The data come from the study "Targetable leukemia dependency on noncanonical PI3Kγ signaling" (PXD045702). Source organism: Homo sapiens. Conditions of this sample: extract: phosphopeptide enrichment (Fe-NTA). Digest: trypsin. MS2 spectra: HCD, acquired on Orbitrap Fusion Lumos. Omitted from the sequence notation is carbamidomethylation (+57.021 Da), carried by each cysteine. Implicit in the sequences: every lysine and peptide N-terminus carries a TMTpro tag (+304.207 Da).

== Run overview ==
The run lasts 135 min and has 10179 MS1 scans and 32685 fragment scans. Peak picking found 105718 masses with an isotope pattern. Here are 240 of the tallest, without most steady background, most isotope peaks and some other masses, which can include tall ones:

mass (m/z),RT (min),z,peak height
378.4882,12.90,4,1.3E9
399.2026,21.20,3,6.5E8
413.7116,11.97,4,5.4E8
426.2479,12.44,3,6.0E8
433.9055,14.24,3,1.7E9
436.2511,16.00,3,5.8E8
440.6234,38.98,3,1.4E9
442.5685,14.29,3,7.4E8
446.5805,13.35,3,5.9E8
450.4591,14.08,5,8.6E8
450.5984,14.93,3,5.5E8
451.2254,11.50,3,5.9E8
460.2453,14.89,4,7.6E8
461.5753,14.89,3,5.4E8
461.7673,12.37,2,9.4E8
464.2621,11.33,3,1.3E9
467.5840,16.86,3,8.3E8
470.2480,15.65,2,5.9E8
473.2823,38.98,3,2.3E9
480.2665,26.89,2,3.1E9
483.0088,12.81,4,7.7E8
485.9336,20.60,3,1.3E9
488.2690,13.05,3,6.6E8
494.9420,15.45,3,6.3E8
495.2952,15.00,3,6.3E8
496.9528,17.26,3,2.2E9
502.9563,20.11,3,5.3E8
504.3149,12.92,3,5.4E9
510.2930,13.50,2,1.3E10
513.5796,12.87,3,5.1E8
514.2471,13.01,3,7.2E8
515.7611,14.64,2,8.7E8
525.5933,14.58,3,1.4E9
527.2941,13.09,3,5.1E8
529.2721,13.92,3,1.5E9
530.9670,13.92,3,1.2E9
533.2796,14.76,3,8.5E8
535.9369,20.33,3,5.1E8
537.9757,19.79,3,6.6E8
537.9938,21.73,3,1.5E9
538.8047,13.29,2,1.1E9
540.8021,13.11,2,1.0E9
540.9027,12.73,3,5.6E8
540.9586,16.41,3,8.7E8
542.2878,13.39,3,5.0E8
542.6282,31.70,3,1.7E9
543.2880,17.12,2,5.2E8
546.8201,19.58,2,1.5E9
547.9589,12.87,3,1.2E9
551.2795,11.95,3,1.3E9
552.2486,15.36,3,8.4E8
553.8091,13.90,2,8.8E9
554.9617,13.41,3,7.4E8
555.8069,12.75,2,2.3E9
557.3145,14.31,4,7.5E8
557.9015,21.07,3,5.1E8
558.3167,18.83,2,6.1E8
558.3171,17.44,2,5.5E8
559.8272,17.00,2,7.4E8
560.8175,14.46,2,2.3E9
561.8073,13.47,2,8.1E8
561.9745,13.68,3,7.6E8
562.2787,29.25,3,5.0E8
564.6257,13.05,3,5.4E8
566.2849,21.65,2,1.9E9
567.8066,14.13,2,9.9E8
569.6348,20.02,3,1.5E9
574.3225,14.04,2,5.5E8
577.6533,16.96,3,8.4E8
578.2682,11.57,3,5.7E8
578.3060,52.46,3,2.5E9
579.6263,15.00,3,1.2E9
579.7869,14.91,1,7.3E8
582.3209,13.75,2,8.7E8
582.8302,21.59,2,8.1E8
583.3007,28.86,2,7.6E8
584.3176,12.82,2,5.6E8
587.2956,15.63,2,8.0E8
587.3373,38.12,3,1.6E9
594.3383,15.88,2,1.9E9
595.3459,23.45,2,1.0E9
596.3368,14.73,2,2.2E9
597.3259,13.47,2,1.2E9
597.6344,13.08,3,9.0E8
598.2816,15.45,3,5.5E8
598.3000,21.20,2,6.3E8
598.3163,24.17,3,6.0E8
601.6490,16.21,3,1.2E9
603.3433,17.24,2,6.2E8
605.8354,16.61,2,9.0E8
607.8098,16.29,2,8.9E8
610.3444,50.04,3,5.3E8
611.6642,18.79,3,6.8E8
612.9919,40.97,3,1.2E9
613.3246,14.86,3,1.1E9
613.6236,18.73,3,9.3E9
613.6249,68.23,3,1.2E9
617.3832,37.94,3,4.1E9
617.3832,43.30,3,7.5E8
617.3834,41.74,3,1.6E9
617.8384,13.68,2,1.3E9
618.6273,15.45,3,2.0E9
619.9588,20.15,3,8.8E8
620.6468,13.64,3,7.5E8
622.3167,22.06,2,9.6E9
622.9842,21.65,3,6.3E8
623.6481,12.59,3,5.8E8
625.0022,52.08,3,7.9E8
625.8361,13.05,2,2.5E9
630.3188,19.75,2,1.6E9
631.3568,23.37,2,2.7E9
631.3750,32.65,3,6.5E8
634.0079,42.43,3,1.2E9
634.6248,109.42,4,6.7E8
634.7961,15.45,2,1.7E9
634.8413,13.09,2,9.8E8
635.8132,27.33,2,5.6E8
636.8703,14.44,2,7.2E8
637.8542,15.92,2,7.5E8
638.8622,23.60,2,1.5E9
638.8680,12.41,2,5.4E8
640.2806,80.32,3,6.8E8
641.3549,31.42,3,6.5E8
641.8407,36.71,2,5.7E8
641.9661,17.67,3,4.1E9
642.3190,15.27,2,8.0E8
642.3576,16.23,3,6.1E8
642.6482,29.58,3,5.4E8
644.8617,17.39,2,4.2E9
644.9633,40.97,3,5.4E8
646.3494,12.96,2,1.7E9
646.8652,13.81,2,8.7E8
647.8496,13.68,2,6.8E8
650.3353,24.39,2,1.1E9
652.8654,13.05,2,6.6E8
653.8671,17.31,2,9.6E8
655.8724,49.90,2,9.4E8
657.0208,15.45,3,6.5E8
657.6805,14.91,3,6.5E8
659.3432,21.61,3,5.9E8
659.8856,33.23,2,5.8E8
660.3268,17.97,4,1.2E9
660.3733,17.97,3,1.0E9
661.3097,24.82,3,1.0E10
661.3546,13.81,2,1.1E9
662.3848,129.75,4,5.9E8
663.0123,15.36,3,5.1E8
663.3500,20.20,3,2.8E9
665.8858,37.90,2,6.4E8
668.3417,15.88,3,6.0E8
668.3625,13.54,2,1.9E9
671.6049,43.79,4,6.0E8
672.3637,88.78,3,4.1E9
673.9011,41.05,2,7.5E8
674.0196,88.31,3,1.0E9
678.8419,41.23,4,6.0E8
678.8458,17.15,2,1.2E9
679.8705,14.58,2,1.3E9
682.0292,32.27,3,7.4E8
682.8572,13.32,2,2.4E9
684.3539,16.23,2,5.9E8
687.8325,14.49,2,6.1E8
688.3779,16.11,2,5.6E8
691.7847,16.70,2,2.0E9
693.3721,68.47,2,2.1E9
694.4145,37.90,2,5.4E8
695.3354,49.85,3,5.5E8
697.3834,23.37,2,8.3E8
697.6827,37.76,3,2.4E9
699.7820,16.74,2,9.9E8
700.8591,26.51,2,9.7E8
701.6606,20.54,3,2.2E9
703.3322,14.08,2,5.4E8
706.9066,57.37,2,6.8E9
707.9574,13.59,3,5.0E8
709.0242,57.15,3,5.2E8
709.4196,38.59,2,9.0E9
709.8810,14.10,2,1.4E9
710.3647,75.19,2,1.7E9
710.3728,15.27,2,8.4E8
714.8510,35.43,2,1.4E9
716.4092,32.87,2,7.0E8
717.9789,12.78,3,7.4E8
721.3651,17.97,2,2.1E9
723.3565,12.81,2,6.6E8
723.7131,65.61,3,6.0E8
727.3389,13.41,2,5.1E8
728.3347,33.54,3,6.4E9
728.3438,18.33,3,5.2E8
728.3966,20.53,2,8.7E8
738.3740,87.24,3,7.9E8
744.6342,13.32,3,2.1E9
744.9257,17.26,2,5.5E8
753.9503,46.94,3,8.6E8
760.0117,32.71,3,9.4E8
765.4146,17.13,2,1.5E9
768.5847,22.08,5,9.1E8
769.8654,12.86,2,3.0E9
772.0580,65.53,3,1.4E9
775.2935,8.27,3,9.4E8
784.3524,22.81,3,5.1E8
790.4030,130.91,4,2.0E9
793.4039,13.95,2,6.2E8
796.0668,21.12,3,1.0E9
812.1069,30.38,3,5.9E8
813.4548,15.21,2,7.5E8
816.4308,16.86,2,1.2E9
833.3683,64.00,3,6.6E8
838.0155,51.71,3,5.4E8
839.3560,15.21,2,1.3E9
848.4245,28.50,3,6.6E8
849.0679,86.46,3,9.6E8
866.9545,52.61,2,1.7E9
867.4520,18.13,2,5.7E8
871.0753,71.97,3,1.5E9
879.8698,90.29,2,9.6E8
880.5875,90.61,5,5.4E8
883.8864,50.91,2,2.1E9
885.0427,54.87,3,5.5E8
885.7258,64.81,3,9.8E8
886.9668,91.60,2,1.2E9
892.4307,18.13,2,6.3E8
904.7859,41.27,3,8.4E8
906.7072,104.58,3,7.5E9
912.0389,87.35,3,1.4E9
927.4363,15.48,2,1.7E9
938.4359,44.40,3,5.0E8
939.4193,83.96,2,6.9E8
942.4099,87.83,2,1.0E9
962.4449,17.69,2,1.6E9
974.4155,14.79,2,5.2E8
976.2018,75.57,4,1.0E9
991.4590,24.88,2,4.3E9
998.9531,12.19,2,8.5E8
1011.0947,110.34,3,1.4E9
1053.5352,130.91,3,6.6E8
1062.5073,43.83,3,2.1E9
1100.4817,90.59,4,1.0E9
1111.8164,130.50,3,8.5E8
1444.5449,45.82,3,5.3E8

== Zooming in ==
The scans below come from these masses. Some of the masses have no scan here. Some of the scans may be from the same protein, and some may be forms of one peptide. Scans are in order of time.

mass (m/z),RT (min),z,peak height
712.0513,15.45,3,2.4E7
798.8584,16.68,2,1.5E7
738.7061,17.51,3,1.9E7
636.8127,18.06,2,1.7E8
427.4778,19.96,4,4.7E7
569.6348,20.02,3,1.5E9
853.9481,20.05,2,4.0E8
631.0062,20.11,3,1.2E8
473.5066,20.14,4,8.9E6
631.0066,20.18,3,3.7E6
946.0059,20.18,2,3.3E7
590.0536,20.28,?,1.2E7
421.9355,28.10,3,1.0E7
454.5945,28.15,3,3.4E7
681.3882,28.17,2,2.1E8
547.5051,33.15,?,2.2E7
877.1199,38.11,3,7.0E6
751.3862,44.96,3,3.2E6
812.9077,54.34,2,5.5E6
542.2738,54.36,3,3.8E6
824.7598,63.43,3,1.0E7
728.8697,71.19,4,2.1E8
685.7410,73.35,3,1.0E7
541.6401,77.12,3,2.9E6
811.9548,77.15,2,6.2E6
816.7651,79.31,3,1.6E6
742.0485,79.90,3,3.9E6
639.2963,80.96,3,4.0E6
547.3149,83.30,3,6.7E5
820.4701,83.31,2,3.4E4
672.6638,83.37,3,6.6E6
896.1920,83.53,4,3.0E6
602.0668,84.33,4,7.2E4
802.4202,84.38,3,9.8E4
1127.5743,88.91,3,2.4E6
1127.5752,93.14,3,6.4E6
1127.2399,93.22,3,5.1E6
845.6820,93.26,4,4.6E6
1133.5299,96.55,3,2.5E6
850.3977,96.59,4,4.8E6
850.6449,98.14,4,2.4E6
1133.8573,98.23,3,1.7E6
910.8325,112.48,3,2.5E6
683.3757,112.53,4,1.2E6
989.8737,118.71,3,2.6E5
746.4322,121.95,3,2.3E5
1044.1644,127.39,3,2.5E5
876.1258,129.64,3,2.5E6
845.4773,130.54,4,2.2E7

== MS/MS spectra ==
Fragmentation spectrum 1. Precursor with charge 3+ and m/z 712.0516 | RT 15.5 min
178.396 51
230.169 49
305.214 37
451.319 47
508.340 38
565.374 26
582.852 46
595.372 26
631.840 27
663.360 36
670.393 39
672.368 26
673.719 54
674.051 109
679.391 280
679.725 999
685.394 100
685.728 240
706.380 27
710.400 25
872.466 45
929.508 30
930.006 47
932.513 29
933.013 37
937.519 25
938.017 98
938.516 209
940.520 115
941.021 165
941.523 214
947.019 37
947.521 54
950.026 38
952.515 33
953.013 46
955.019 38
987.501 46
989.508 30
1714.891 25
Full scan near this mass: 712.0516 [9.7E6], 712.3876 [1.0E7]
Assignments: y1 +K 451.319; y4 +EYE 872.466; y5 +D 987.501; y6^2 +K 710.400; b5^2 631.840; b5-98^2 582.852; precursor-98^3 679.391; precursor-17^3 706.380; tag ion 305.214
Likeliest peptide: S[Phospho]RSKDEYEK - weak, 60% / SRS[Phospho]KDEYEK - very weak, 30%
The fragments leave the site open.

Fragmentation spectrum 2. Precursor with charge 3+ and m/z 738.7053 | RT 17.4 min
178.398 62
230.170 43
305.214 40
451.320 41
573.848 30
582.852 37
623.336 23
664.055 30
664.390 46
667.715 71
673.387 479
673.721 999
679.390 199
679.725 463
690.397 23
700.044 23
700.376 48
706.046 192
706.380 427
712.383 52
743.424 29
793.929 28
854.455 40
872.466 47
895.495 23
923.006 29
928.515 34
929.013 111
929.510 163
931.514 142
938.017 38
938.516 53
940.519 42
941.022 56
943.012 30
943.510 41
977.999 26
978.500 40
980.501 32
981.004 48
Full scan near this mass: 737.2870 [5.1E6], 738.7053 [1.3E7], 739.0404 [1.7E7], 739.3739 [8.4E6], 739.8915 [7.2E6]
Assignments: y1 +K 451.320; y3 +YE 743.424; y4 +E 872.466; y4-18 854.455; precursor-98^3 706.046; tag ion 305.214; precursor-98^3 M+1 706.380
Likeliest peptide: S[Phospho]RS[Phospho]KDEYEK - strong, 90%

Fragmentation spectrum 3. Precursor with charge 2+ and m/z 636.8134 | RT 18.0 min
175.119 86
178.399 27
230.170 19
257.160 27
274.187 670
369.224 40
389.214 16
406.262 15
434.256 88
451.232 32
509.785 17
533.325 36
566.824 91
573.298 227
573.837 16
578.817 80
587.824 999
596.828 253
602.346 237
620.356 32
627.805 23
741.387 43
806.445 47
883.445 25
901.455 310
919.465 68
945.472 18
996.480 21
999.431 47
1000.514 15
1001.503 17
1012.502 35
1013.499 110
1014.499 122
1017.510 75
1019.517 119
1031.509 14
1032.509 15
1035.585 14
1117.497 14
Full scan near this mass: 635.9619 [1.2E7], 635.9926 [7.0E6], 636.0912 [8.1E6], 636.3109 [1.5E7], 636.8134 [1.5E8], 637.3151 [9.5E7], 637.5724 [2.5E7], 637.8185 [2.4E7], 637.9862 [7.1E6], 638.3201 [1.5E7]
Assignments: y1 +R 175.119; y2 +V 274.187; y3 +D 389.214; y5 +PS 573.298; b1 +E 434.256; b2 +V 533.325; b6 999.431; y2-17 257.160; y7-98 741.387; b3-98 602.346; b6-98 901.455; a1 406.262; precursor-98^2 587.824; precursor-18^2 627.805
Likeliest peptide: EVS[Phospho]PSDVR - strong, 95%

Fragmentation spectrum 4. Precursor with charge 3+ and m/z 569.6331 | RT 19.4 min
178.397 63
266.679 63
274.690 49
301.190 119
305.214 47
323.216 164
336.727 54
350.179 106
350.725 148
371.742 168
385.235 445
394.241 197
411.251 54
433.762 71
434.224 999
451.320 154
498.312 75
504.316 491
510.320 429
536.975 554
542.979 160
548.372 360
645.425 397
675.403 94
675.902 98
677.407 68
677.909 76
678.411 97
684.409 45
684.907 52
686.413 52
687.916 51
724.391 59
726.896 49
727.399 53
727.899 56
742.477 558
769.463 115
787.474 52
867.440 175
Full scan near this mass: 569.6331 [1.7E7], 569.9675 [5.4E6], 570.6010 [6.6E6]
Assignments: y1 +K 451.320; y2 +P 548.372; y2^2 274.690; y3 +P 645.425; y3^2 323.216; y4 +P 742.477; y4^2 371.742; b2^2 +AR 266.679; b3^2 +S[Phospho] 350.179; b3-98^2 301.190; b4-98^2 350.725; b5-98 867.440; b5-98^2 434.224; precursor-98^3 536.975; tag ion 305.214
Likeliest peptide: ARS[Phospho]VS[Phospho]PPPK - very strong, 99%

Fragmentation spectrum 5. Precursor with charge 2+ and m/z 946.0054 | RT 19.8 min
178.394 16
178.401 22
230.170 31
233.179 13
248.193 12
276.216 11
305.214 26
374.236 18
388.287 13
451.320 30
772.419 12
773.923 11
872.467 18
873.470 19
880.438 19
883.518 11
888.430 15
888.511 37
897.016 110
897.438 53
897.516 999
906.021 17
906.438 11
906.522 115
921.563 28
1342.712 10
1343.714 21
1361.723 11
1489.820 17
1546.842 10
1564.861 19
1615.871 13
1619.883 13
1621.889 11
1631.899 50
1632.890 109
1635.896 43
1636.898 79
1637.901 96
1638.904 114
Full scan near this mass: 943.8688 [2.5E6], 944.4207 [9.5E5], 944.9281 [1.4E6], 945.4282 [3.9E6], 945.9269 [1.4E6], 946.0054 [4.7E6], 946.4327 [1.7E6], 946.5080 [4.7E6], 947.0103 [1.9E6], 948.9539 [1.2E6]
Assignments: y1 +K 451.320; y4 +EYE 872.467; b3-98 921.563; b6-98 1342.712; precursor-98^2 897.016; tag ion 305.214; y4 M+1 873.470
Likeliest peptide: S[Phospho]KDEYEK - strong, 90%

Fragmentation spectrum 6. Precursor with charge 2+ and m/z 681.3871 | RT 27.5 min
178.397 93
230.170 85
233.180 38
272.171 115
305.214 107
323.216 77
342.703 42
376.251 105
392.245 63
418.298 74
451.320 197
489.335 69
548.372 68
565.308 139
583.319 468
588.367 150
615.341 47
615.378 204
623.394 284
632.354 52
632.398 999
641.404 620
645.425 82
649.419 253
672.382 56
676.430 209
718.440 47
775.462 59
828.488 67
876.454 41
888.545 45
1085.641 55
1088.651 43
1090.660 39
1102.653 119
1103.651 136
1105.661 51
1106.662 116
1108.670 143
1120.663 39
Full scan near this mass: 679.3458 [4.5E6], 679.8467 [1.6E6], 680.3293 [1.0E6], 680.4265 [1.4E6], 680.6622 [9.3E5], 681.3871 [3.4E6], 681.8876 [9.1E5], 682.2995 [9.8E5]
Assignments: y1 +K 451.320; y3 +PT 649.419; b1 +A 376.251; b2 +L 489.335; y4-98 718.440; y5-98 775.462; y6-98 888.545; b4-98 615.378; precursor-98^2 632.398; precursor-18^2 672.382; tag ion 305.214
Likeliest peptide: ALGS[Phospho]PTK - very strong, 98%

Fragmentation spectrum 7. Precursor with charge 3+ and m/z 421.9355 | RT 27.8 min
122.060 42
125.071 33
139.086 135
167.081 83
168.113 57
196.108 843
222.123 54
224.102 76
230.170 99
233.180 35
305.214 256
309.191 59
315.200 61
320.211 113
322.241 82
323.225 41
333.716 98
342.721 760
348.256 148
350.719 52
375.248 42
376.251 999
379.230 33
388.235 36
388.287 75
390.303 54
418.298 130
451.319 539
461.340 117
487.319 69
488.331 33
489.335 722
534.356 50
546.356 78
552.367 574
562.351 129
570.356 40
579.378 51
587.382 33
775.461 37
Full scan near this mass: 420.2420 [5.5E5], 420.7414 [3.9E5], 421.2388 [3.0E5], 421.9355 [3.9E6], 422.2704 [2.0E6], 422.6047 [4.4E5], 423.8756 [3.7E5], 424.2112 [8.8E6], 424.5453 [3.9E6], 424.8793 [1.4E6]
Against scan 6, this peptide measures about 97.97 Da lighter. Recurring here: that scan's b1, b2 and y1.
Assignments: y1 +K 451.319; y2 +T 552.367; y5 +GS[Dehydrated]P 775.461; y5^2 388.235; b1 +A 376.251; b2 +L 489.335; b3 +G 546.356; y2-18 534.356; y4-18^2 350.719; y5-18^2 379.230; a1 348.256; a2 461.340; int. S[Dehydrated]P-28 139.086; int. S[Dehydrated]P 167.081; int. GS[Dehydrated]P 224.102; tag ion 305.214
Likeliest peptide: ALGS[Dehydrated]PTK - strong, 85%

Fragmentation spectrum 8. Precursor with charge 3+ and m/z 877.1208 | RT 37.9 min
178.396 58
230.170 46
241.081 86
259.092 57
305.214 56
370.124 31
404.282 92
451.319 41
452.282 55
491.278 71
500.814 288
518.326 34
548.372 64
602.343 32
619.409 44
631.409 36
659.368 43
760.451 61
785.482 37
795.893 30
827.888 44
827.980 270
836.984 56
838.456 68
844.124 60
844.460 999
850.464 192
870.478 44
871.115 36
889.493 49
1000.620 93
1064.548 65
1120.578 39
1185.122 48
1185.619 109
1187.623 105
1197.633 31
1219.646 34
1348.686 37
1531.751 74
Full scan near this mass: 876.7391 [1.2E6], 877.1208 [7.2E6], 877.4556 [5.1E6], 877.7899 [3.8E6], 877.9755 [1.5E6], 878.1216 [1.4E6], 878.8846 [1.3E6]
Assignments: y1 +K 451.319; y2 +P 548.372; y6^2 452.282; y7 +P 1000.620; y7^2 500.814; b1 +V 404.282; b2 +N 518.326; b3 +L 631.409; b4 +E 760.451; b5 +E 889.493; b8 +SSG 1120.578; b9 +V 1219.646; b10 +E 1348.686; y18-98^2 1064.548; b12-98 1531.751; precursor-98^3 844.460; precursor-18^3 871.115; int. EE-18 241.081; int. EE 259.092; tag ion 305.214
Likeliest peptide: VNLEESSGVENS[Phospho]PAGARPK - very strong, 98%

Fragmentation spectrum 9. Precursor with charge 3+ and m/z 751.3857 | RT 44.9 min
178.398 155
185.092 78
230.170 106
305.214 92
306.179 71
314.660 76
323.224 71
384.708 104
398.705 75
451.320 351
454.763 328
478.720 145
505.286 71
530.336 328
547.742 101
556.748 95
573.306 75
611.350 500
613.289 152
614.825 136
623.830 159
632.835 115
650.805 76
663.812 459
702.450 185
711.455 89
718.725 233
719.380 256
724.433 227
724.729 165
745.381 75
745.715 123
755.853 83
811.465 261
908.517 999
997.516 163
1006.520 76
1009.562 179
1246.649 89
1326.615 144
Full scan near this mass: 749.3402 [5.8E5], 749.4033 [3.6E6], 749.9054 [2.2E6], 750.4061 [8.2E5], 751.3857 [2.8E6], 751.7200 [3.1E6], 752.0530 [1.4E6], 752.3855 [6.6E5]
Assignments: y1 +K 451.320; y2 +C 611.350; y2^2 306.179; y3 +L 724.433; y4 +S 811.465; y5 +P 908.517; y5^2 454.763; y6 +T 1009.562; y6^2 505.286; b2^2 +RS[Phospho] 314.660; b4^2 +PA 398.705; b5^2 +C 478.720; b2-98 530.336; b7-18^2 556.748; b8-98^2 573.306; b8-18^2 613.289; b9-98 1246.649; b9-18 1326.615; b9-98^2 623.830; b9-18^2 663.812; b11-18^2 755.853; precursor-98^3 718.725; precursor-18^3 745.381; precursor-17^3 745.715; int. PS 185.092; tag ion 305.214
Likeliest peptide: RS[Phospho]PACSSLTPSLCK - very strong, 99%

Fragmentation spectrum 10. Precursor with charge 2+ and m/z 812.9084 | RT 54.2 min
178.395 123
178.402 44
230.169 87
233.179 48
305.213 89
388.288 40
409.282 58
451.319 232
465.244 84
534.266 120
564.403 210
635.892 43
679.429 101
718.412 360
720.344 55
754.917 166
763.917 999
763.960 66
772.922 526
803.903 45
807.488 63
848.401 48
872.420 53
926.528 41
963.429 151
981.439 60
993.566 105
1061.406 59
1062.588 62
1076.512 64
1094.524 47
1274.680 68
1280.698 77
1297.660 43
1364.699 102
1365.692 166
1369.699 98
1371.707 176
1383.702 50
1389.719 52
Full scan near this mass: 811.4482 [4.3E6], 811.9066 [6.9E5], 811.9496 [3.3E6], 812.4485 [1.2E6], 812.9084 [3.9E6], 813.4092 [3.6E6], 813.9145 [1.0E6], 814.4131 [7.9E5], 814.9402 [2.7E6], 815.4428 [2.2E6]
Assignments: y1 +K 451.319; y2 +L 564.403; y3 +D 679.429; y4 +Q 807.488; y5 +W 993.566; b1 +C 465.244; b5 1061.406; y6-98 1062.588; b2-98 534.266; b3-98 720.344; b4-98 848.401; b5-98 963.429; b6-98 1076.512; precursor-98^2 763.917; precursor-18^2 803.903; tag ion 305.213
Likeliest peptide: CS[Phospho]WQDLK - very strong, 99%

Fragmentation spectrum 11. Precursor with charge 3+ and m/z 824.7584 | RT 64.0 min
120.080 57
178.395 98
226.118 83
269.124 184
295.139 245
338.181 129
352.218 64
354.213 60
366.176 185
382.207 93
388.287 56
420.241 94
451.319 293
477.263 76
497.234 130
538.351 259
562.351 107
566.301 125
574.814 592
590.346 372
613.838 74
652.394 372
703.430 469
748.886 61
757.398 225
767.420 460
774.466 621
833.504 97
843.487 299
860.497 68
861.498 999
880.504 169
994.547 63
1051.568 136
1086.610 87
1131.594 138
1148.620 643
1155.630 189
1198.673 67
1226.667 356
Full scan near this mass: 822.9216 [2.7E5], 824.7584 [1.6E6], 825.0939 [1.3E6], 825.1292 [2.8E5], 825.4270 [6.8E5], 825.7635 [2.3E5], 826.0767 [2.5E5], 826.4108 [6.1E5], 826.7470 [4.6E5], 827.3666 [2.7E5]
Assignments: none made
Likeliest peptide: no reliable match

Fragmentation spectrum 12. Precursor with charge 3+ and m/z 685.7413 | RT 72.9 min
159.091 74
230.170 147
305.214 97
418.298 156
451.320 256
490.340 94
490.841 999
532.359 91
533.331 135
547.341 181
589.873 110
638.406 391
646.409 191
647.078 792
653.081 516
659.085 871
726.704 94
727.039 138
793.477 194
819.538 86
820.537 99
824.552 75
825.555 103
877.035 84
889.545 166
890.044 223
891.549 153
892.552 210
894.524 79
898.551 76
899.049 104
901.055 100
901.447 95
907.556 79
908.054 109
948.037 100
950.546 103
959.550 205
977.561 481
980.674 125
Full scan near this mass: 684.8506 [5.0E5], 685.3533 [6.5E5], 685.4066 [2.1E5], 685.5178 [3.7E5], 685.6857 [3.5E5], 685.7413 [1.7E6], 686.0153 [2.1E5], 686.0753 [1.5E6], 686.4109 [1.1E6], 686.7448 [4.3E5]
Assignments: y1 +K 451.320; y3 +PK 980.674; y3^2 490.841; b1 +L 418.298; b2 +E 547.341; b3 +V 646.409; b4 +F 793.477; b5 +T 894.524; y4-98^2 532.359; b6-98 977.561; precursor-98^3 653.081; tag ion 305.214
Likeliest peptide: LEVFTT[Phospho]PKK - very strong, 99%

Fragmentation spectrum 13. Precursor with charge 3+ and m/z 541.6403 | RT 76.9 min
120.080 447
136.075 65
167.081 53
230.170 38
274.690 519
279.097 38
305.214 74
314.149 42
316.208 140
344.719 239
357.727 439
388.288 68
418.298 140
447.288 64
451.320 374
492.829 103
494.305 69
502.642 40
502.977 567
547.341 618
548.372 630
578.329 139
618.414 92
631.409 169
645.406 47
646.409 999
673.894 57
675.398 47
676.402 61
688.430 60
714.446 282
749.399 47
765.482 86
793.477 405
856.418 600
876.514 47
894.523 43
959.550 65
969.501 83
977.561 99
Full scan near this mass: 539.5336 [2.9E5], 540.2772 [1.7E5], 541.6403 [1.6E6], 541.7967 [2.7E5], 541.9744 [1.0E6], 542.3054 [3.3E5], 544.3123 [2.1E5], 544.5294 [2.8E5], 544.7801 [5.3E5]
Compared with scan 12, the neutral mass is about 432.30 Da lighter. The peaks in common include scan 12's b1, b2, b3, b4, b5 and y1. Moved by the same mass, divided by the ion's charge: scan 12's y3 to 548.372 (y2 here), y3^2 to 274.690 (y2^2 here).
Assignments: y1 +K 451.320; y2 +P 548.372; y2^2 274.690; b1 +L 418.298; b2 +E 547.341; b3 +V 646.409; b4 +F 793.477; b5 +T 894.523; y3-98 631.409; y3-98^2 316.208; b5-18 876.514; b6-98 977.561; a3 618.414; a4 765.482; F immonium 120.080; tag ion 305.214
Likeliest peptide: LEVFTT[Phospho]PK - very strong, 99%

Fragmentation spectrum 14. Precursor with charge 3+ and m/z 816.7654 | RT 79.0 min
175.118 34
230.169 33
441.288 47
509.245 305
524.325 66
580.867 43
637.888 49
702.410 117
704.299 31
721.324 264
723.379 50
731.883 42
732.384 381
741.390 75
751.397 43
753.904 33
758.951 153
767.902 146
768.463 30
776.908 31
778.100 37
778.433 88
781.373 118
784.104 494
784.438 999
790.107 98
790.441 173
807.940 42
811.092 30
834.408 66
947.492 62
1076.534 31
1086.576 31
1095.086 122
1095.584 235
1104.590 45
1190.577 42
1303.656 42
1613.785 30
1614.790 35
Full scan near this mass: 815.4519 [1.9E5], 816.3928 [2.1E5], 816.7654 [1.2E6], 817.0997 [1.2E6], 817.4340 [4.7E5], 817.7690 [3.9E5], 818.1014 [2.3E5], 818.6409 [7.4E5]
Assignments: y1 +R 175.118; y4 +GYN 509.245; y6 +PD 721.324; y7 +I 834.408; y8 +L 947.492; y9 +E 1076.534; y10 +N 1190.577; y11 +L 1303.656; b3^2 +KSG 441.288; b8^2 751.397; b9^2 +L 807.940; y6-17 704.299; y15-98 1613.785; b5-98^2 524.325; b6-98^2 580.867; b7-98^2 637.888; b8-98^2 702.410; b9-98^2 758.951; precursor-98^3 784.104; precursor-17^3 811.092; precursor-98^3 M+1 784.438; y15-98 M+1 1614.790
Likeliest peptide: KSGPS[Phospho]LNELIPDGYNR - strong, 95%

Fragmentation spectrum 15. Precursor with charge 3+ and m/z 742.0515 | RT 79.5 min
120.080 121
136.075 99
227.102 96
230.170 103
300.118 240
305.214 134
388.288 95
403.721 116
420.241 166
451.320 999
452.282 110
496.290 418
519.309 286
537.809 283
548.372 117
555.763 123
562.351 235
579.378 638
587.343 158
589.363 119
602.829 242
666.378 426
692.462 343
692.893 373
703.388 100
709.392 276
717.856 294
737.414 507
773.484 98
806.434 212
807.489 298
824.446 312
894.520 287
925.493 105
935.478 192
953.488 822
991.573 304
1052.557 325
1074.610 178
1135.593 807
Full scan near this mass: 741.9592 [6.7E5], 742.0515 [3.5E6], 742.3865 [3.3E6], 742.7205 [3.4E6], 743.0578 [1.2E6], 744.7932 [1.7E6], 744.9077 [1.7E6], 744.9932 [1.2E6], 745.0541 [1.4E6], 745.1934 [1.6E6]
Assignments: y1 +K 451.320; y2 +Q 579.378; y3 +L 692.462; y4 +D 807.489; y5 +S 894.520; y6 +P 991.573; y6^2 496.290; b1 +D 420.241; b2 +V 519.309; b3 +F 666.378; b4 +A 737.414; b5 +S 824.446; b6 +E 953.488; b7 +V 1052.557; y2-17 562.351; y7-98 1074.610; y7-98^2 537.809; y8-98^2 587.343; b5-18 806.434; b6-18 935.478; b8-98 1135.593; a6 925.493; precursor-98^3 709.392; int. PSD 300.118; F immonium 120.080; tag ion 305.214
Likeliest peptide: DVFASEVT[Phospho]PSDLQK - very strong, 99%

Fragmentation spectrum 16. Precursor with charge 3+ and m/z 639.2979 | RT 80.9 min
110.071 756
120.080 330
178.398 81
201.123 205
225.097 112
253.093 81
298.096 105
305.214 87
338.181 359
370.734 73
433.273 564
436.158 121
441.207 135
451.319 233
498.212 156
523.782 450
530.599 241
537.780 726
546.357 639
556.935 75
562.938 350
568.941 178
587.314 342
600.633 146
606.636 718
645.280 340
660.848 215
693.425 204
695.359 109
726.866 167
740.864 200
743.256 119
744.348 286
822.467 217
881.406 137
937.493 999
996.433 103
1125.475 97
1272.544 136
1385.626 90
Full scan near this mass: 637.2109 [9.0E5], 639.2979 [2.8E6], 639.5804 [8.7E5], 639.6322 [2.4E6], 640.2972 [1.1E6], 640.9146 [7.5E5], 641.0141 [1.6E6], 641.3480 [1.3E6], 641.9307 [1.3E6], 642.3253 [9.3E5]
Assignments: y3 +HS[Phospho]L 436.158; y5 +FC 743.256; b1 +Q 433.273; b2 +I 546.357; b3 +F 693.425; b4 +E 822.467; b5 +D 937.493; b6^2 +H 537.780; b7^2 +V 587.314; b8^2 +F 660.848; b9^2 +C 740.864; y2-98 201.123; y3-98 338.181; y4-98 498.212; y5-98 645.280; y6-98 744.348; y7-98 881.406; y7-98^2 441.207; y8-98 996.433; y9-98 1125.475; y10-98 1272.544; y11-98 1385.626; precursor-98^3 606.636; int. DH-28 225.097; int. DH 253.093; int. CH 298.096; H immonium 110.071; F immonium 120.080; tag ion 305.214
Likeliest peptide: QIFEDHVFCHS[Phospho]L - very strong, 99%

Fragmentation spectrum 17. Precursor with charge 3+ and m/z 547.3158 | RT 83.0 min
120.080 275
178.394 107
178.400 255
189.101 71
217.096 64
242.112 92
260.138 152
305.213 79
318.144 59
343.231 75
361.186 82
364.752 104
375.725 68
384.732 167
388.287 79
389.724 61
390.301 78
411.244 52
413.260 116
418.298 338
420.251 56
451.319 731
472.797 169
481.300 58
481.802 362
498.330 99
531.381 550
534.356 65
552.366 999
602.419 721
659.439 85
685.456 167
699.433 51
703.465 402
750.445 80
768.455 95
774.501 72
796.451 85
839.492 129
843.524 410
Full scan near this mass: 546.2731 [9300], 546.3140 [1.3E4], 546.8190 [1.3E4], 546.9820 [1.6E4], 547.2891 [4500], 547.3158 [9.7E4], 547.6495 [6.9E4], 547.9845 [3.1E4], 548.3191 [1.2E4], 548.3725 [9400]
Assignments: y1 +K 451.319; y2 +T 552.366; y3 +F 699.433; b1 +L 418.298; b2 +L 531.381; b3 +A 602.419; b4 +T 703.465; b5 +A 774.501; y2-18 534.356; y4-98 768.455; y4-98^2 384.732; y5-98 839.492; y5-98^2 420.251; b4-18 685.456; b6-98 843.524; a1 390.301; F immonium 120.080; tag ion 305.213
Likeliest peptide: LLATAS[Phospho]FTK - very strong, 99%

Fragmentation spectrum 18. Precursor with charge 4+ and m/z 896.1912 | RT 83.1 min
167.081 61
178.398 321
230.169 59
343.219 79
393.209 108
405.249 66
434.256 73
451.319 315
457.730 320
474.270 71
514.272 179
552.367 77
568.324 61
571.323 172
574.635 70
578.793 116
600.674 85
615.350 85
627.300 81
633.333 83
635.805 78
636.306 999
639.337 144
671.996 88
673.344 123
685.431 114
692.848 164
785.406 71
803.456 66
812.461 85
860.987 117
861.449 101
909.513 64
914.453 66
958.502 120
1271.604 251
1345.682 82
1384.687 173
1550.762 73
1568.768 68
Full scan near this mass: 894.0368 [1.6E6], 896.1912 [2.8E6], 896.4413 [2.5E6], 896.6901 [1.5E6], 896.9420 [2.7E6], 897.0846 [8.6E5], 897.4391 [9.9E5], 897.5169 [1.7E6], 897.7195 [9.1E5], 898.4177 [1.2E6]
Assignments: y1 +K 451.319; y3 +PH 685.431; y3^2 343.219; y9 1345.682; y9^2 673.344; y15^3 671.996; b1 +E 434.256; b4 +VHD 785.406; b4^2 393.209; b5 +E 914.453; b5^2 457.730; b6^2 +L 514.272; b7^2 +E 578.793; b8 +D 1271.604; b8^2 636.306; b9 +L 1384.687; b9^2 692.848; b11 +PS 1568.768; y13-98^2 861.449; y15-98^2 958.502; b8-18^2 627.300; b11-18 1550.762; int. PPPL 405.249
Likeliest peptide: EVHDELEDLPSPPPPLS[Phospho]PPPTTS[Phospho]PHK - moderate, 70% / EVHDELEDLPSPPPPLS[Phospho]PPPTT[Phospho]SPHK - very weak, 10% / EVHDELEDLPSPPPPLS[Phospho]PPPT[Phospho]TSPHK - very weak, 5%
The fragments leave the site open.

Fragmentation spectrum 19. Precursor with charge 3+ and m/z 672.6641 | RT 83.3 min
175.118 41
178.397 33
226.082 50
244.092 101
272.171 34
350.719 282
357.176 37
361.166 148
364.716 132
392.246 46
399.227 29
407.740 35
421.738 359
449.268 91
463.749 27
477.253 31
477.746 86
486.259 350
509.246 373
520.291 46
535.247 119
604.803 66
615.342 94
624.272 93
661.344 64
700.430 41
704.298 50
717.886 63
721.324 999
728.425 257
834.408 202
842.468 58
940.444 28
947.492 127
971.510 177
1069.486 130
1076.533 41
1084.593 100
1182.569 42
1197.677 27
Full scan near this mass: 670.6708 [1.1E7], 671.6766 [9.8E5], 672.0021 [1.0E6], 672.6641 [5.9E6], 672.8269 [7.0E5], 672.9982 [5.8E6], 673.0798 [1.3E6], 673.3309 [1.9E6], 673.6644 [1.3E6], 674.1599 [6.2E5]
Relative to scan 14, this peptide measures about 432.30 Da lighter. Shared peaks include that scan's y1, y4, y6, y7, y8 and y9.
Assignments: y1 +R 175.118; y4 +GYN 509.246; y5 +D 624.272; y6 +P 721.324; y6^2 361.166; y7 +I 834.408; y8 +L 947.492; y9 +E 1076.533; b1 +S 392.246; b2 +G 449.268; b6 940.444; b7 +E 1069.486; b8 +L 1182.569; y6-17 704.298; b4-98 615.342; b5-98 728.425; b6-98 842.468; b7-98 971.510; b8-98 1084.593; b9-98 1197.677; int. NE-18 226.082; int. NE 244.092; int. LNE 357.176
Likeliest peptide: SGPS[Phospho]LNELIPDGYNR - very strong, 99%

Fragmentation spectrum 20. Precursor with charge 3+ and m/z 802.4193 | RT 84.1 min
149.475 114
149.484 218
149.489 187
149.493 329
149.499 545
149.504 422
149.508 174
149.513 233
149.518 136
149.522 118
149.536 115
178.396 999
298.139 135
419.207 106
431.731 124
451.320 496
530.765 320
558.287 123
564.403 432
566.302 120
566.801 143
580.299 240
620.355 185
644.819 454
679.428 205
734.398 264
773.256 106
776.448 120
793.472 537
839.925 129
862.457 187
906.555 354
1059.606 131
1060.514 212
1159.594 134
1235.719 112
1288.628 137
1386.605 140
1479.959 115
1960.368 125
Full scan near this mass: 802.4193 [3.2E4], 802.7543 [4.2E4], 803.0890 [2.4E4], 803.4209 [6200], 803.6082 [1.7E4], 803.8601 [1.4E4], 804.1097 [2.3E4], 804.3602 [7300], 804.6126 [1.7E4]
Assignments: y1 +K 451.320; y2 +L 564.403; y3 +D 679.428; y4 +N 793.472; y5 +I 906.555; b3 +SVE 620.355; b4 +N 734.398; b5 +Q 862.457; b9 1386.605; y4-17 776.448; b7-98 1060.514; b8-98 1159.594; b9-98 1288.628
Likeliest peptide: SVENQES[Phospho]VEIINDLK - very strong, 99%

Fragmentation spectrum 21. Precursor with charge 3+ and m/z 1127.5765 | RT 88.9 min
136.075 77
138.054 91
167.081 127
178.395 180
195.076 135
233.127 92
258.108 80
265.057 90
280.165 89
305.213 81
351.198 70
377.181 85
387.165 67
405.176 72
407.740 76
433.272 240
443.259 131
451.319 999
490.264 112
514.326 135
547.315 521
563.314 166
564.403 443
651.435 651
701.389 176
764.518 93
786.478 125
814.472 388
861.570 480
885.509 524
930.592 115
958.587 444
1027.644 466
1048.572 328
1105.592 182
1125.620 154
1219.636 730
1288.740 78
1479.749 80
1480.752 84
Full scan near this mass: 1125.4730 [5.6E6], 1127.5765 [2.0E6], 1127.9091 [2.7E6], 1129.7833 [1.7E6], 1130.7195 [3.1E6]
Assignments: y1 +K 451.319; y2 +I 564.403; y3 +S 651.435; y4 +L 764.518; y5 +P 861.570; y7 +PS[Phospho] 1125.620; y7^2 563.314; b1 +Q 433.272; b2 +N 547.315; b4 +PG 701.389; b5 +L 814.472; b6 +A 885.509; b7 +Y 1048.572; b8 +G 1105.592; b9 +N 1219.636; b11 +PY 1479.749; y6-98 930.592; y7-98 1027.644; y7-98^2 514.326; y10-98 1288.740; a5 786.478; int. QE 258.108; int. PS[Phospho] 265.057; int. PYSG 405.176; Y immonium 136.075; tag ion 305.213; b11 M+1 1480.752
Likeliest peptide: QNPGLAYGNPYSGIQESSSPS[Phospho]PLSIK isolated at M+1 - very strong, 99%

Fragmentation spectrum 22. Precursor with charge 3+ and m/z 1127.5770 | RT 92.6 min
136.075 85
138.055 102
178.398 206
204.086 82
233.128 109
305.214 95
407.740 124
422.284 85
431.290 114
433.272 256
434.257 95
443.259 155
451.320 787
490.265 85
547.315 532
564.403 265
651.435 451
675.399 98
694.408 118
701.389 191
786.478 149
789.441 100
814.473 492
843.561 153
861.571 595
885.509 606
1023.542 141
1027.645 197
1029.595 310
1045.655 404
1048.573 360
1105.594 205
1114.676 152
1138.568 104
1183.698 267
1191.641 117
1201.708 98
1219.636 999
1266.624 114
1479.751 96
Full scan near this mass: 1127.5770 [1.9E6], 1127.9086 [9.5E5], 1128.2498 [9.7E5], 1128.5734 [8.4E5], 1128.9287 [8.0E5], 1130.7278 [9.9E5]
Assignments: y1 +K 451.320; y2 +I 564.403; y3 +S 651.435; y5 +PL 861.571; y5^2 431.290; y7 +PS 1045.655; b1 +Q 433.272; b2 +N 547.315; b4 +PG 701.389; b5 +L 814.473; b6 +A 885.509; b7 +Y 1048.573; b8 +G 1105.594; b9 +N 1219.636; b11 +PY 1479.751; y5-18 843.561; y5-18^2 422.284; y7-18 1027.645; y8-98 1114.676; y9-98 1201.708; a5 786.478; a9 1191.641; Y immonium 136.075; tag ion 305.214
Likeliest peptide: QNPGLAYGNPYSGIQESSS[Phospho]PSPLSIK isolated at M+1 - strong, 85% / QNPGLAYGNPYSGIQESSSPS[Phospho]PLSIK isolated at M+1 - very weak, 10%
The fragments leave the site open.

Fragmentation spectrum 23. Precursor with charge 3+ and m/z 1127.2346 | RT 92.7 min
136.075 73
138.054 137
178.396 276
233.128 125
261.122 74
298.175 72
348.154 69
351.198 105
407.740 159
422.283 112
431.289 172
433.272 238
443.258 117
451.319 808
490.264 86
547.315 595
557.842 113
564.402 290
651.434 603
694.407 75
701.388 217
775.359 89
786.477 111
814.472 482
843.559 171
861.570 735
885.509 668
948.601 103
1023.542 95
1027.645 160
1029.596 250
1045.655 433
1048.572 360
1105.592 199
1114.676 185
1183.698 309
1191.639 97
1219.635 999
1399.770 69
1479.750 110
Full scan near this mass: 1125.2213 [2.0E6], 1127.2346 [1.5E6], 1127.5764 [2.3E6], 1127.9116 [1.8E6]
Assignments: y1 +K 451.319; y2 +I 564.402; y3 +S 651.434; y5 +PL 861.570; y5^2 431.289; y6 +S 948.601; y7 +P 1045.655; b1 +Q 433.272; b2 +N 547.315; b4 +PG 701.388; b5 +L 814.472; b6 +A 885.509; b7 +Y 1048.572; b8 +G 1105.592; b9 +N 1219.635; b11 +PY 1479.750; y5-18 843.559; y5-18^2 422.283; y7-18 1027.645; y8-98 1114.676; y8-98^2 557.842; a5 786.477; a9 1191.639; int. PY-28 233.128; int. PY 261.122; int. SPL 298.175; int. PYS 348.154; Y immonium 136.075
Likeliest peptide: QNPGLAYGNPYSGIQESSS[Phospho]PSPLSIK - strong, 85%

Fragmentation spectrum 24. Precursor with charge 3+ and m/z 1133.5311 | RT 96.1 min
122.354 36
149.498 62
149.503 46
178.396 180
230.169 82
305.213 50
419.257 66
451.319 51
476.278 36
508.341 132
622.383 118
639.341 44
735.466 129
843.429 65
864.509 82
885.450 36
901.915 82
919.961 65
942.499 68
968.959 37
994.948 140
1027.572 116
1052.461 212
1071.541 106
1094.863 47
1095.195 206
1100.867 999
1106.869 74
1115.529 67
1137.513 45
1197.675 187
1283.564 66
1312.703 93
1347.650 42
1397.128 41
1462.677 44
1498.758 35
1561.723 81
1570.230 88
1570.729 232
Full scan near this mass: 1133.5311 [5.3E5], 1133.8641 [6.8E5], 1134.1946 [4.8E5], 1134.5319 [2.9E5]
Assignments: y1 +K 451.319; y2 +G 508.341; y3 +N 622.383; y4 +L 735.466; y5 +E 864.509; y6 +Y 1027.572; y8 +AV 1197.675; y9 +D 1312.703; y11 +AD 1498.758; y13^2 +RD 885.450; y14^2 +S[Phospho] 968.959; b1 +N 419.257; b2 +G 476.278; b3 +Y 639.341; b5 +GF 843.429; b6 +V 942.499; b7 +E 1071.541; b9 +FE 1347.650; b10 +D 1462.677; y14-98^2 919.961; y17-98^2 1115.529; b13-98^2 901.915; b15-98^2 994.948; b16-98^2 1052.461; b18-98^2 1137.513; b20-98^2 1283.564; b22-98^2 1397.128; precursor-98^3 1100.867; tag ion 305.213
Likeliest peptide: NGYGFVEFEDS[Phospho]RDADDAVYELNGK - very strong, 99%

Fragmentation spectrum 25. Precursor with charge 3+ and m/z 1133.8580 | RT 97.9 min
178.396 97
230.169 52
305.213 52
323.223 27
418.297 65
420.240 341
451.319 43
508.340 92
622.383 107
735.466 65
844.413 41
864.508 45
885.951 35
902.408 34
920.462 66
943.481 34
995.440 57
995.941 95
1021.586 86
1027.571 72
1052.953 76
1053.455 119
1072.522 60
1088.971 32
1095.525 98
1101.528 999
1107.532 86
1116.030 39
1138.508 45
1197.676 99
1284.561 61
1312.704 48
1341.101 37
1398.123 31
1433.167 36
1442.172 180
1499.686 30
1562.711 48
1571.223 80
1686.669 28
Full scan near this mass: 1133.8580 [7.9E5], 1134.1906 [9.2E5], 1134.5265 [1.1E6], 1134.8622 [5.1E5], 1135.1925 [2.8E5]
Against scan 24, the neutral mass is about 0.98 Da heavier. The peaks in common include scan 24's y1, y2, y3, y4, y5, y6, y8 and y9. Moved by the same mass: that scan's b1 to 420.240.
Assignments: y1 +K 451.319; y2 +G 508.340; y3 +N 622.383; y4 +L 735.466; y5 +E 864.508; y6 +Y 1027.571; y8 +AV 1197.676; y9 +D 1312.704; b1 +N[Deamidated] 420.240; y14-17^2 920.462; y17-17^2 1116.030; tag ion 305.213
Likeliest peptide: N[Deamidated]GY[Phospho]GFVEFEDSRDADDAVYELNGK - strong, 90%

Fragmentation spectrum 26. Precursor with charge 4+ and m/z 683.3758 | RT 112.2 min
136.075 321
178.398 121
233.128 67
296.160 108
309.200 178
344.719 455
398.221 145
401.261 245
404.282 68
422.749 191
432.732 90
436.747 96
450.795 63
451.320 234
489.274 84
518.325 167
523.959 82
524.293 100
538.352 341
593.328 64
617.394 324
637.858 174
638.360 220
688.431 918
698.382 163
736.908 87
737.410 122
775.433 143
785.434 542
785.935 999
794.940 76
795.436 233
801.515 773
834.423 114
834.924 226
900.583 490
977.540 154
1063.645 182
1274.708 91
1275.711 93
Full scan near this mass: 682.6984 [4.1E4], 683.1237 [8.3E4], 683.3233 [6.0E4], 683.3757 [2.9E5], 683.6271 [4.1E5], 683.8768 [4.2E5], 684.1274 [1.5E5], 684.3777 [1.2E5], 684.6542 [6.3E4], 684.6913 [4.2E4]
Assignments: y1 +K 451.320; y2 +S 538.352; y3 +C 698.382; y4 +P 795.436; y4^2 398.221; y12^2 834.423; b1 +V 404.282; b2 +N 518.325; b3 +V 617.394; b4 +A 688.431; b5 +L 801.515; b6 +V 900.583; b7 +Y 1063.645; y5-98^2 432.732; y6-98 977.540; y6-98^2 489.274; y9-98 1274.708; y9-98^2 637.858; y11-98^2 736.908; y12-98^2 785.434; int. PPT 296.160; int. PPTPTV 593.328; Y immonium 136.075; y9-98^2 M+1 638.360; y11-98^2 M+1 737.410; y12-98^2 M+1 785.935; y12^2 M+1 834.924; y9-98 M+1 1275.711
Likeliest peptide: VNVALVYPPTPTVIS[Phospho]PCSK - very strong, 99%

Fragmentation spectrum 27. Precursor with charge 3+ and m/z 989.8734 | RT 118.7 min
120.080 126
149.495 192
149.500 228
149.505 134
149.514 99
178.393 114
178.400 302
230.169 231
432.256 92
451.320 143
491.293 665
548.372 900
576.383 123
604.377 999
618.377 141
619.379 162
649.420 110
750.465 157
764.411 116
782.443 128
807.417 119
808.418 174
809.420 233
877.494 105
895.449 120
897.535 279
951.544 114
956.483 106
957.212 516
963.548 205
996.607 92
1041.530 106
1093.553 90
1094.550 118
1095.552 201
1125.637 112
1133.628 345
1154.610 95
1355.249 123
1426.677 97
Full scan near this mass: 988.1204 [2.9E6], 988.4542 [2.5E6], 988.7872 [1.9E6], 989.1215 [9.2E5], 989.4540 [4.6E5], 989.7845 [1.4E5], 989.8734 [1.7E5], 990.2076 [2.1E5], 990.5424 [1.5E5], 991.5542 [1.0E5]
Assignments: y1 +K 451.320; y2 +P 548.372; y3 +T 649.420; y4 +T 750.465; y5 +F 897.535; y6 +V 996.607; y7 +E 1125.637; b1 +W 491.293; b2 +I 604.377; y16-98^2 1133.628; a2 576.383; precursor-98^3 957.212; F immonium 120.080
Likeliest peptide: WIPGAADDS[Phospho]KLEVFTTPK - very strong, 99%

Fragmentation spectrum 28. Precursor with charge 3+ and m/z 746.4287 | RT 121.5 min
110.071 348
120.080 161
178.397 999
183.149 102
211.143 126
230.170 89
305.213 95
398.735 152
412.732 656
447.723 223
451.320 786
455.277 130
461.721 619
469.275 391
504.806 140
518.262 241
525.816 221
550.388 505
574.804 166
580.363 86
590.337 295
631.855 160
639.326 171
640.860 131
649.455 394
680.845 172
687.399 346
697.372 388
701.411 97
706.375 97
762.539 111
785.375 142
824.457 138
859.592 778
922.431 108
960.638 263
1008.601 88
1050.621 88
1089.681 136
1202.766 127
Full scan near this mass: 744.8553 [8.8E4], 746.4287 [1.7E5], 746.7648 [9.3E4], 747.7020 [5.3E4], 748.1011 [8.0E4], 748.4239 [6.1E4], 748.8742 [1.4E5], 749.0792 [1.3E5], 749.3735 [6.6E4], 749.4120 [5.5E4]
Assignments: y1 +K 451.320; y2 +V 550.388; y3 +V 649.455; y4 +L 762.539; y5 +P 859.592; y6 +T 960.638; y7 +E 1089.681; y8 +L 1202.766; b4 785.375; b5 +H 922.431; b5^2 461.721; b6^2 +L 518.262; b7^2 +L 574.804; b8^2 +E 639.326; b4-98 687.399; b5-98 824.457; b5-98^2 412.732; b6-98^2 469.275; b7-98 1050.621; b7-98^2 525.816; b8-98^2 590.337; b9-98^2 640.860; b9-18^2 680.845; int. PL-28 183.149; int. PL 211.143; H immonium 110.071; tag ion 305.213
Likeliest peptide: AS[Phospho]ELHLLETPLVVK - very strong, 99%

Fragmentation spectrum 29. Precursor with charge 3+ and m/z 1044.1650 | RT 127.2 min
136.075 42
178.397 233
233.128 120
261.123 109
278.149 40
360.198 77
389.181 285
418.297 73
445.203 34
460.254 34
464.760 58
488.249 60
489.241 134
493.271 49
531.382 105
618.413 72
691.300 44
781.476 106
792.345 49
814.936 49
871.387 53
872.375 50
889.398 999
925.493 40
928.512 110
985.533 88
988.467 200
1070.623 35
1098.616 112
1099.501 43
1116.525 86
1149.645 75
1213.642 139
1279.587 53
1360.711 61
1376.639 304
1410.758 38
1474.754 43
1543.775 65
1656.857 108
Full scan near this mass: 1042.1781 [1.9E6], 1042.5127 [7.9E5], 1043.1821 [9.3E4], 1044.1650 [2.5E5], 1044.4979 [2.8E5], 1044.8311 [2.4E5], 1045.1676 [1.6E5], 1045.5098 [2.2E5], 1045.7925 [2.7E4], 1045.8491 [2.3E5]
Assignments: y4 360.198; y5 +E 489.241; y7 +SD 691.300; y8 +T 792.345; y9 +P 889.398; y9^2 445.203; y10 +V 988.467; y11 +Q 1116.525; y12 +Y 1279.587; y13 +P 1376.639; b1 +L 418.297; b2 +L 531.382; b3 +S 618.413; b4 +Y 781.476; b5 +M[Oxidation] 928.512; b6 +G 985.533; b7 +L 1098.616; b8 +D 1213.642; b9 +F 1360.711; b10 +N 1474.754; y9-18 871.387; y9-17 872.375; y11-17 1099.501; b8-64 1149.645; b10-64 1410.758; b11-98 1543.775; b12-98 1656.857; a7 1070.623; int. PY-28 233.128; int. PY 261.123; int. PYQ 389.181; int. PYQV 488.249; Y immonium 136.075
Likeliest peptide: LLSYM[Oxidation]GLDFNS[Phospho]LPYQVPTSDEGGAR - very strong, 99%

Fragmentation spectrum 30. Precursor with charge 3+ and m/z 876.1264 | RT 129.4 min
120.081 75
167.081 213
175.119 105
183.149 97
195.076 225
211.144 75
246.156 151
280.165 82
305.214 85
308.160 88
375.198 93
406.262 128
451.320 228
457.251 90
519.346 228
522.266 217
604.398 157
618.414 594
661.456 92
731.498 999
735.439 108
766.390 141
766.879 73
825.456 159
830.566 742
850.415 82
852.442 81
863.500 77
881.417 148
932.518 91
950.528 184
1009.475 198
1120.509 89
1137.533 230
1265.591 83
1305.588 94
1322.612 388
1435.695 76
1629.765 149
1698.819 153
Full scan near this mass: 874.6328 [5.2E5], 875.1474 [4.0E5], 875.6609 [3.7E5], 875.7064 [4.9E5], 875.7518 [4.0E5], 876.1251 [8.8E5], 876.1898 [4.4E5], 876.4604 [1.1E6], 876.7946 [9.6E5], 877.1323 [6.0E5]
Assignments: y1 +R 175.119; y2 +A 246.156; y3 +E 375.198; y4 +F 522.266; y6 +MI 766.390; y7 +D 881.417; y8 +Q 1009.475; y9 +Q 1137.533; y10 +Q 1265.591; y11 +G 1322.612; y12 +L 1435.695; y13^2 +P 766.879; b1 +T 406.262; b2 +I 519.346; b3 +V 618.414; b4 +L 731.498; b5 +V 830.566; y9-17 1120.509; y11-17 1305.588; y15-98 1698.819; int. PL-28 183.149; int. PL 211.144; F immonium 120.081; tag ion 305.214
Likeliest peptide: TIVLVPS[Phospho]PLGQQQDMIFEAR - very strong, 99%

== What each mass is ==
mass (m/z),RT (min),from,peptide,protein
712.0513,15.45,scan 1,S[Phospho]RSKDEYEK (site uncertain),SRSF6
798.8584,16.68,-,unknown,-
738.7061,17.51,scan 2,S[Phospho]RS[Phospho]KDEYEK,SRSF6
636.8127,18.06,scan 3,EVS[Phospho]PSDVR,AHCTF1
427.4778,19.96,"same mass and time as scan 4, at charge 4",ARS[Phospho]VS[Phospho]PPPK,SRSF6
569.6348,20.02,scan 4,ARS[Phospho]VS[Phospho]PPPK,SRSF6
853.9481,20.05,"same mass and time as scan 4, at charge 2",ARS[Phospho]VS[Phospho]PPPK,SRSF6
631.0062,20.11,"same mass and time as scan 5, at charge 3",S[Phospho]KDEYEK,SRSF6
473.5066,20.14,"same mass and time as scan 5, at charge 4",S[Phospho]KDEYEK,SRSF6
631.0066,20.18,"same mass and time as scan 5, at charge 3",S[Phospho]KDEYEK,SRSF6
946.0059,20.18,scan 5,S[Phospho]KDEYEK,SRSF6
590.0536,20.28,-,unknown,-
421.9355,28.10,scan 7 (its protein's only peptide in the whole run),ALGS[Dehydrated]PTK,NANS (rests on one peptide)
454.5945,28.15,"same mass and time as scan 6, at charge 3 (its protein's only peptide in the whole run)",ALGS[Phospho]PTK,NANS (rests on one peptide)
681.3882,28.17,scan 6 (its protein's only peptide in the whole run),ALGS[Phospho]PTK,NANS (rests on one peptide)
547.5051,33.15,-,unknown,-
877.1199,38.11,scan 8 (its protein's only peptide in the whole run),VNLEESSGVENS[Phospho]PAGARPK,SCFD1 (rests on one peptide)
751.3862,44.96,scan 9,RS[Phospho]PACSSLTPSLCK,SPAG5
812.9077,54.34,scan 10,CS[Phospho]WQDLK,SRSF6 (or a close relative)
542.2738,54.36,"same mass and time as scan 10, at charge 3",CS[Phospho]WQDLK,SRSF6 (or a close relative)
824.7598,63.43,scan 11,unknown,-
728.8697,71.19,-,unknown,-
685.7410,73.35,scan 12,LEVFTT[Phospho]PKK,AHCTF1
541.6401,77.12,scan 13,LEVFTT[Phospho]PK,AHCTF1
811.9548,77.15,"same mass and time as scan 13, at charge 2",LEVFTT[Phospho]PK,AHCTF1
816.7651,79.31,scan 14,KSGPS[Phospho]LNELIPDGYNR,AHCTF1
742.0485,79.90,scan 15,DVFASEVT[Phospho]PSDLQK,AHCTF1
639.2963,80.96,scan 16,QIFEDHVFCHS[Phospho]L,CALCOCO2
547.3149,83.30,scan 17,LLATAS[Phospho]FTK,AHCTF1
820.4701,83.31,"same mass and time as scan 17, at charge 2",LLATAS[Phospho]FTK,AHCTF1
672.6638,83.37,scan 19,SGPS[Phospho]LNELIPDGYNR,AHCTF1
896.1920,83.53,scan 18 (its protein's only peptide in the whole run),EVHDELEDLPSPPPPLS[Phospho]PPPTTS[Phospho]PHK (site uncertain),GPHN (rests on one peptide)
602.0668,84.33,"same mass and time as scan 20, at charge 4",SVENQES[Phospho]VEIINDLK,AHCTF1
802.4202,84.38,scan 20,SVENQES[Phospho]VEIINDLK,AHCTF1
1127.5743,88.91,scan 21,QNPGLAYGNPYSGIQESSSPS[Phospho]PLSIK isolated at M+1,CALCOCO2
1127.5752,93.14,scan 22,QNPGLAYGNPYSGIQESSS[Phospho]PSPLSIK isolated at M+1 (site uncertain),CALCOCO2
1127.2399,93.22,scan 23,QNPGLAYGNPYSGIQESSS[Phospho]PSPLSIK,CALCOCO2
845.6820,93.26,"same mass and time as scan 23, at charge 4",QNPGLAYGNPYSGIQESSS[Phospho]PSPLSIK,CALCOCO2
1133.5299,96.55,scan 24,NGYGFVEFEDS[Phospho]RDADDAVYELNGK,SRSF6
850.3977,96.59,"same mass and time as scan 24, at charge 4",NGYGFVEFEDS[Phospho]RDADDAVYELNGK,SRSF6
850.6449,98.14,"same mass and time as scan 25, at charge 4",N[Deamidated]GY[Phospho]GFVEFEDSRDADDAVYELNGK,SRSF6
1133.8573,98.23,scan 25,N[Deamidated]GY[Phospho]GFVEFEDSRDADDAVYELNGK,SRSF6
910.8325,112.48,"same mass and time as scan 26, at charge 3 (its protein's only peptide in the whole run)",VNVALVYPPTPTVIS[Phospho]PCSK,MFHAS1 (rests on one peptide)
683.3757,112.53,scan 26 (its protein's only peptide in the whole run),VNVALVYPPTPTVIS[Phospho]PCSK,MFHAS1 (rests on one peptide)
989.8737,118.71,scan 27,WIPGAADDS[Phospho]KLEVFTTPK,AHCTF1
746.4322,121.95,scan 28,AS[Phospho]ELHLLETPLVVK,AHCTF1
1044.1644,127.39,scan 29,LLSYM[Oxidation]GLDFNS[Phospho]LPYQVPTSDEGGAR,CALCOCO2
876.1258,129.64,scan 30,TIVLVPS[Phospho]PLGQQQDMIFEAR,SPAG5
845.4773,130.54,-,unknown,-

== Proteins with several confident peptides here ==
- Scans 1, 2, 4, 5, 10, 24 and 25: 5 peptides of Serine/arginine-rich splicing factor 6 (SRSF6, Q13247). These scans cover residues 35-58, 121-127, 263-271 and 312-320 of its 344 residues. 1 of the peptides could also come from a close relative.
- Scans 3, 12, 13, 14, 15, 17, 19, 20, 27 and 28: 10 peptides of Protein ELYS (AHCTF1, Q8WYP5). These scans cover residues 505-520, 1167-1180, 1242-1260, 1362-1375, 1878-1892, 1942-1949 and 2084-2092 of its 2266 residues.
- Scans 9 and 30: 2 peptides of Sperm-associated antigen 5 (SPAG5, Q96R06). These scans cover residues 42-55 and 129-148 of its 1193 residues.
- Scans 16, 21, 22, 23 and 29: 3 peptides of Calcium-binding and coiled-coil domain-containing protein 2 (CALCOCO2, Q13137). These scans cover residues 345-395 and 435-446 of its 446 residues.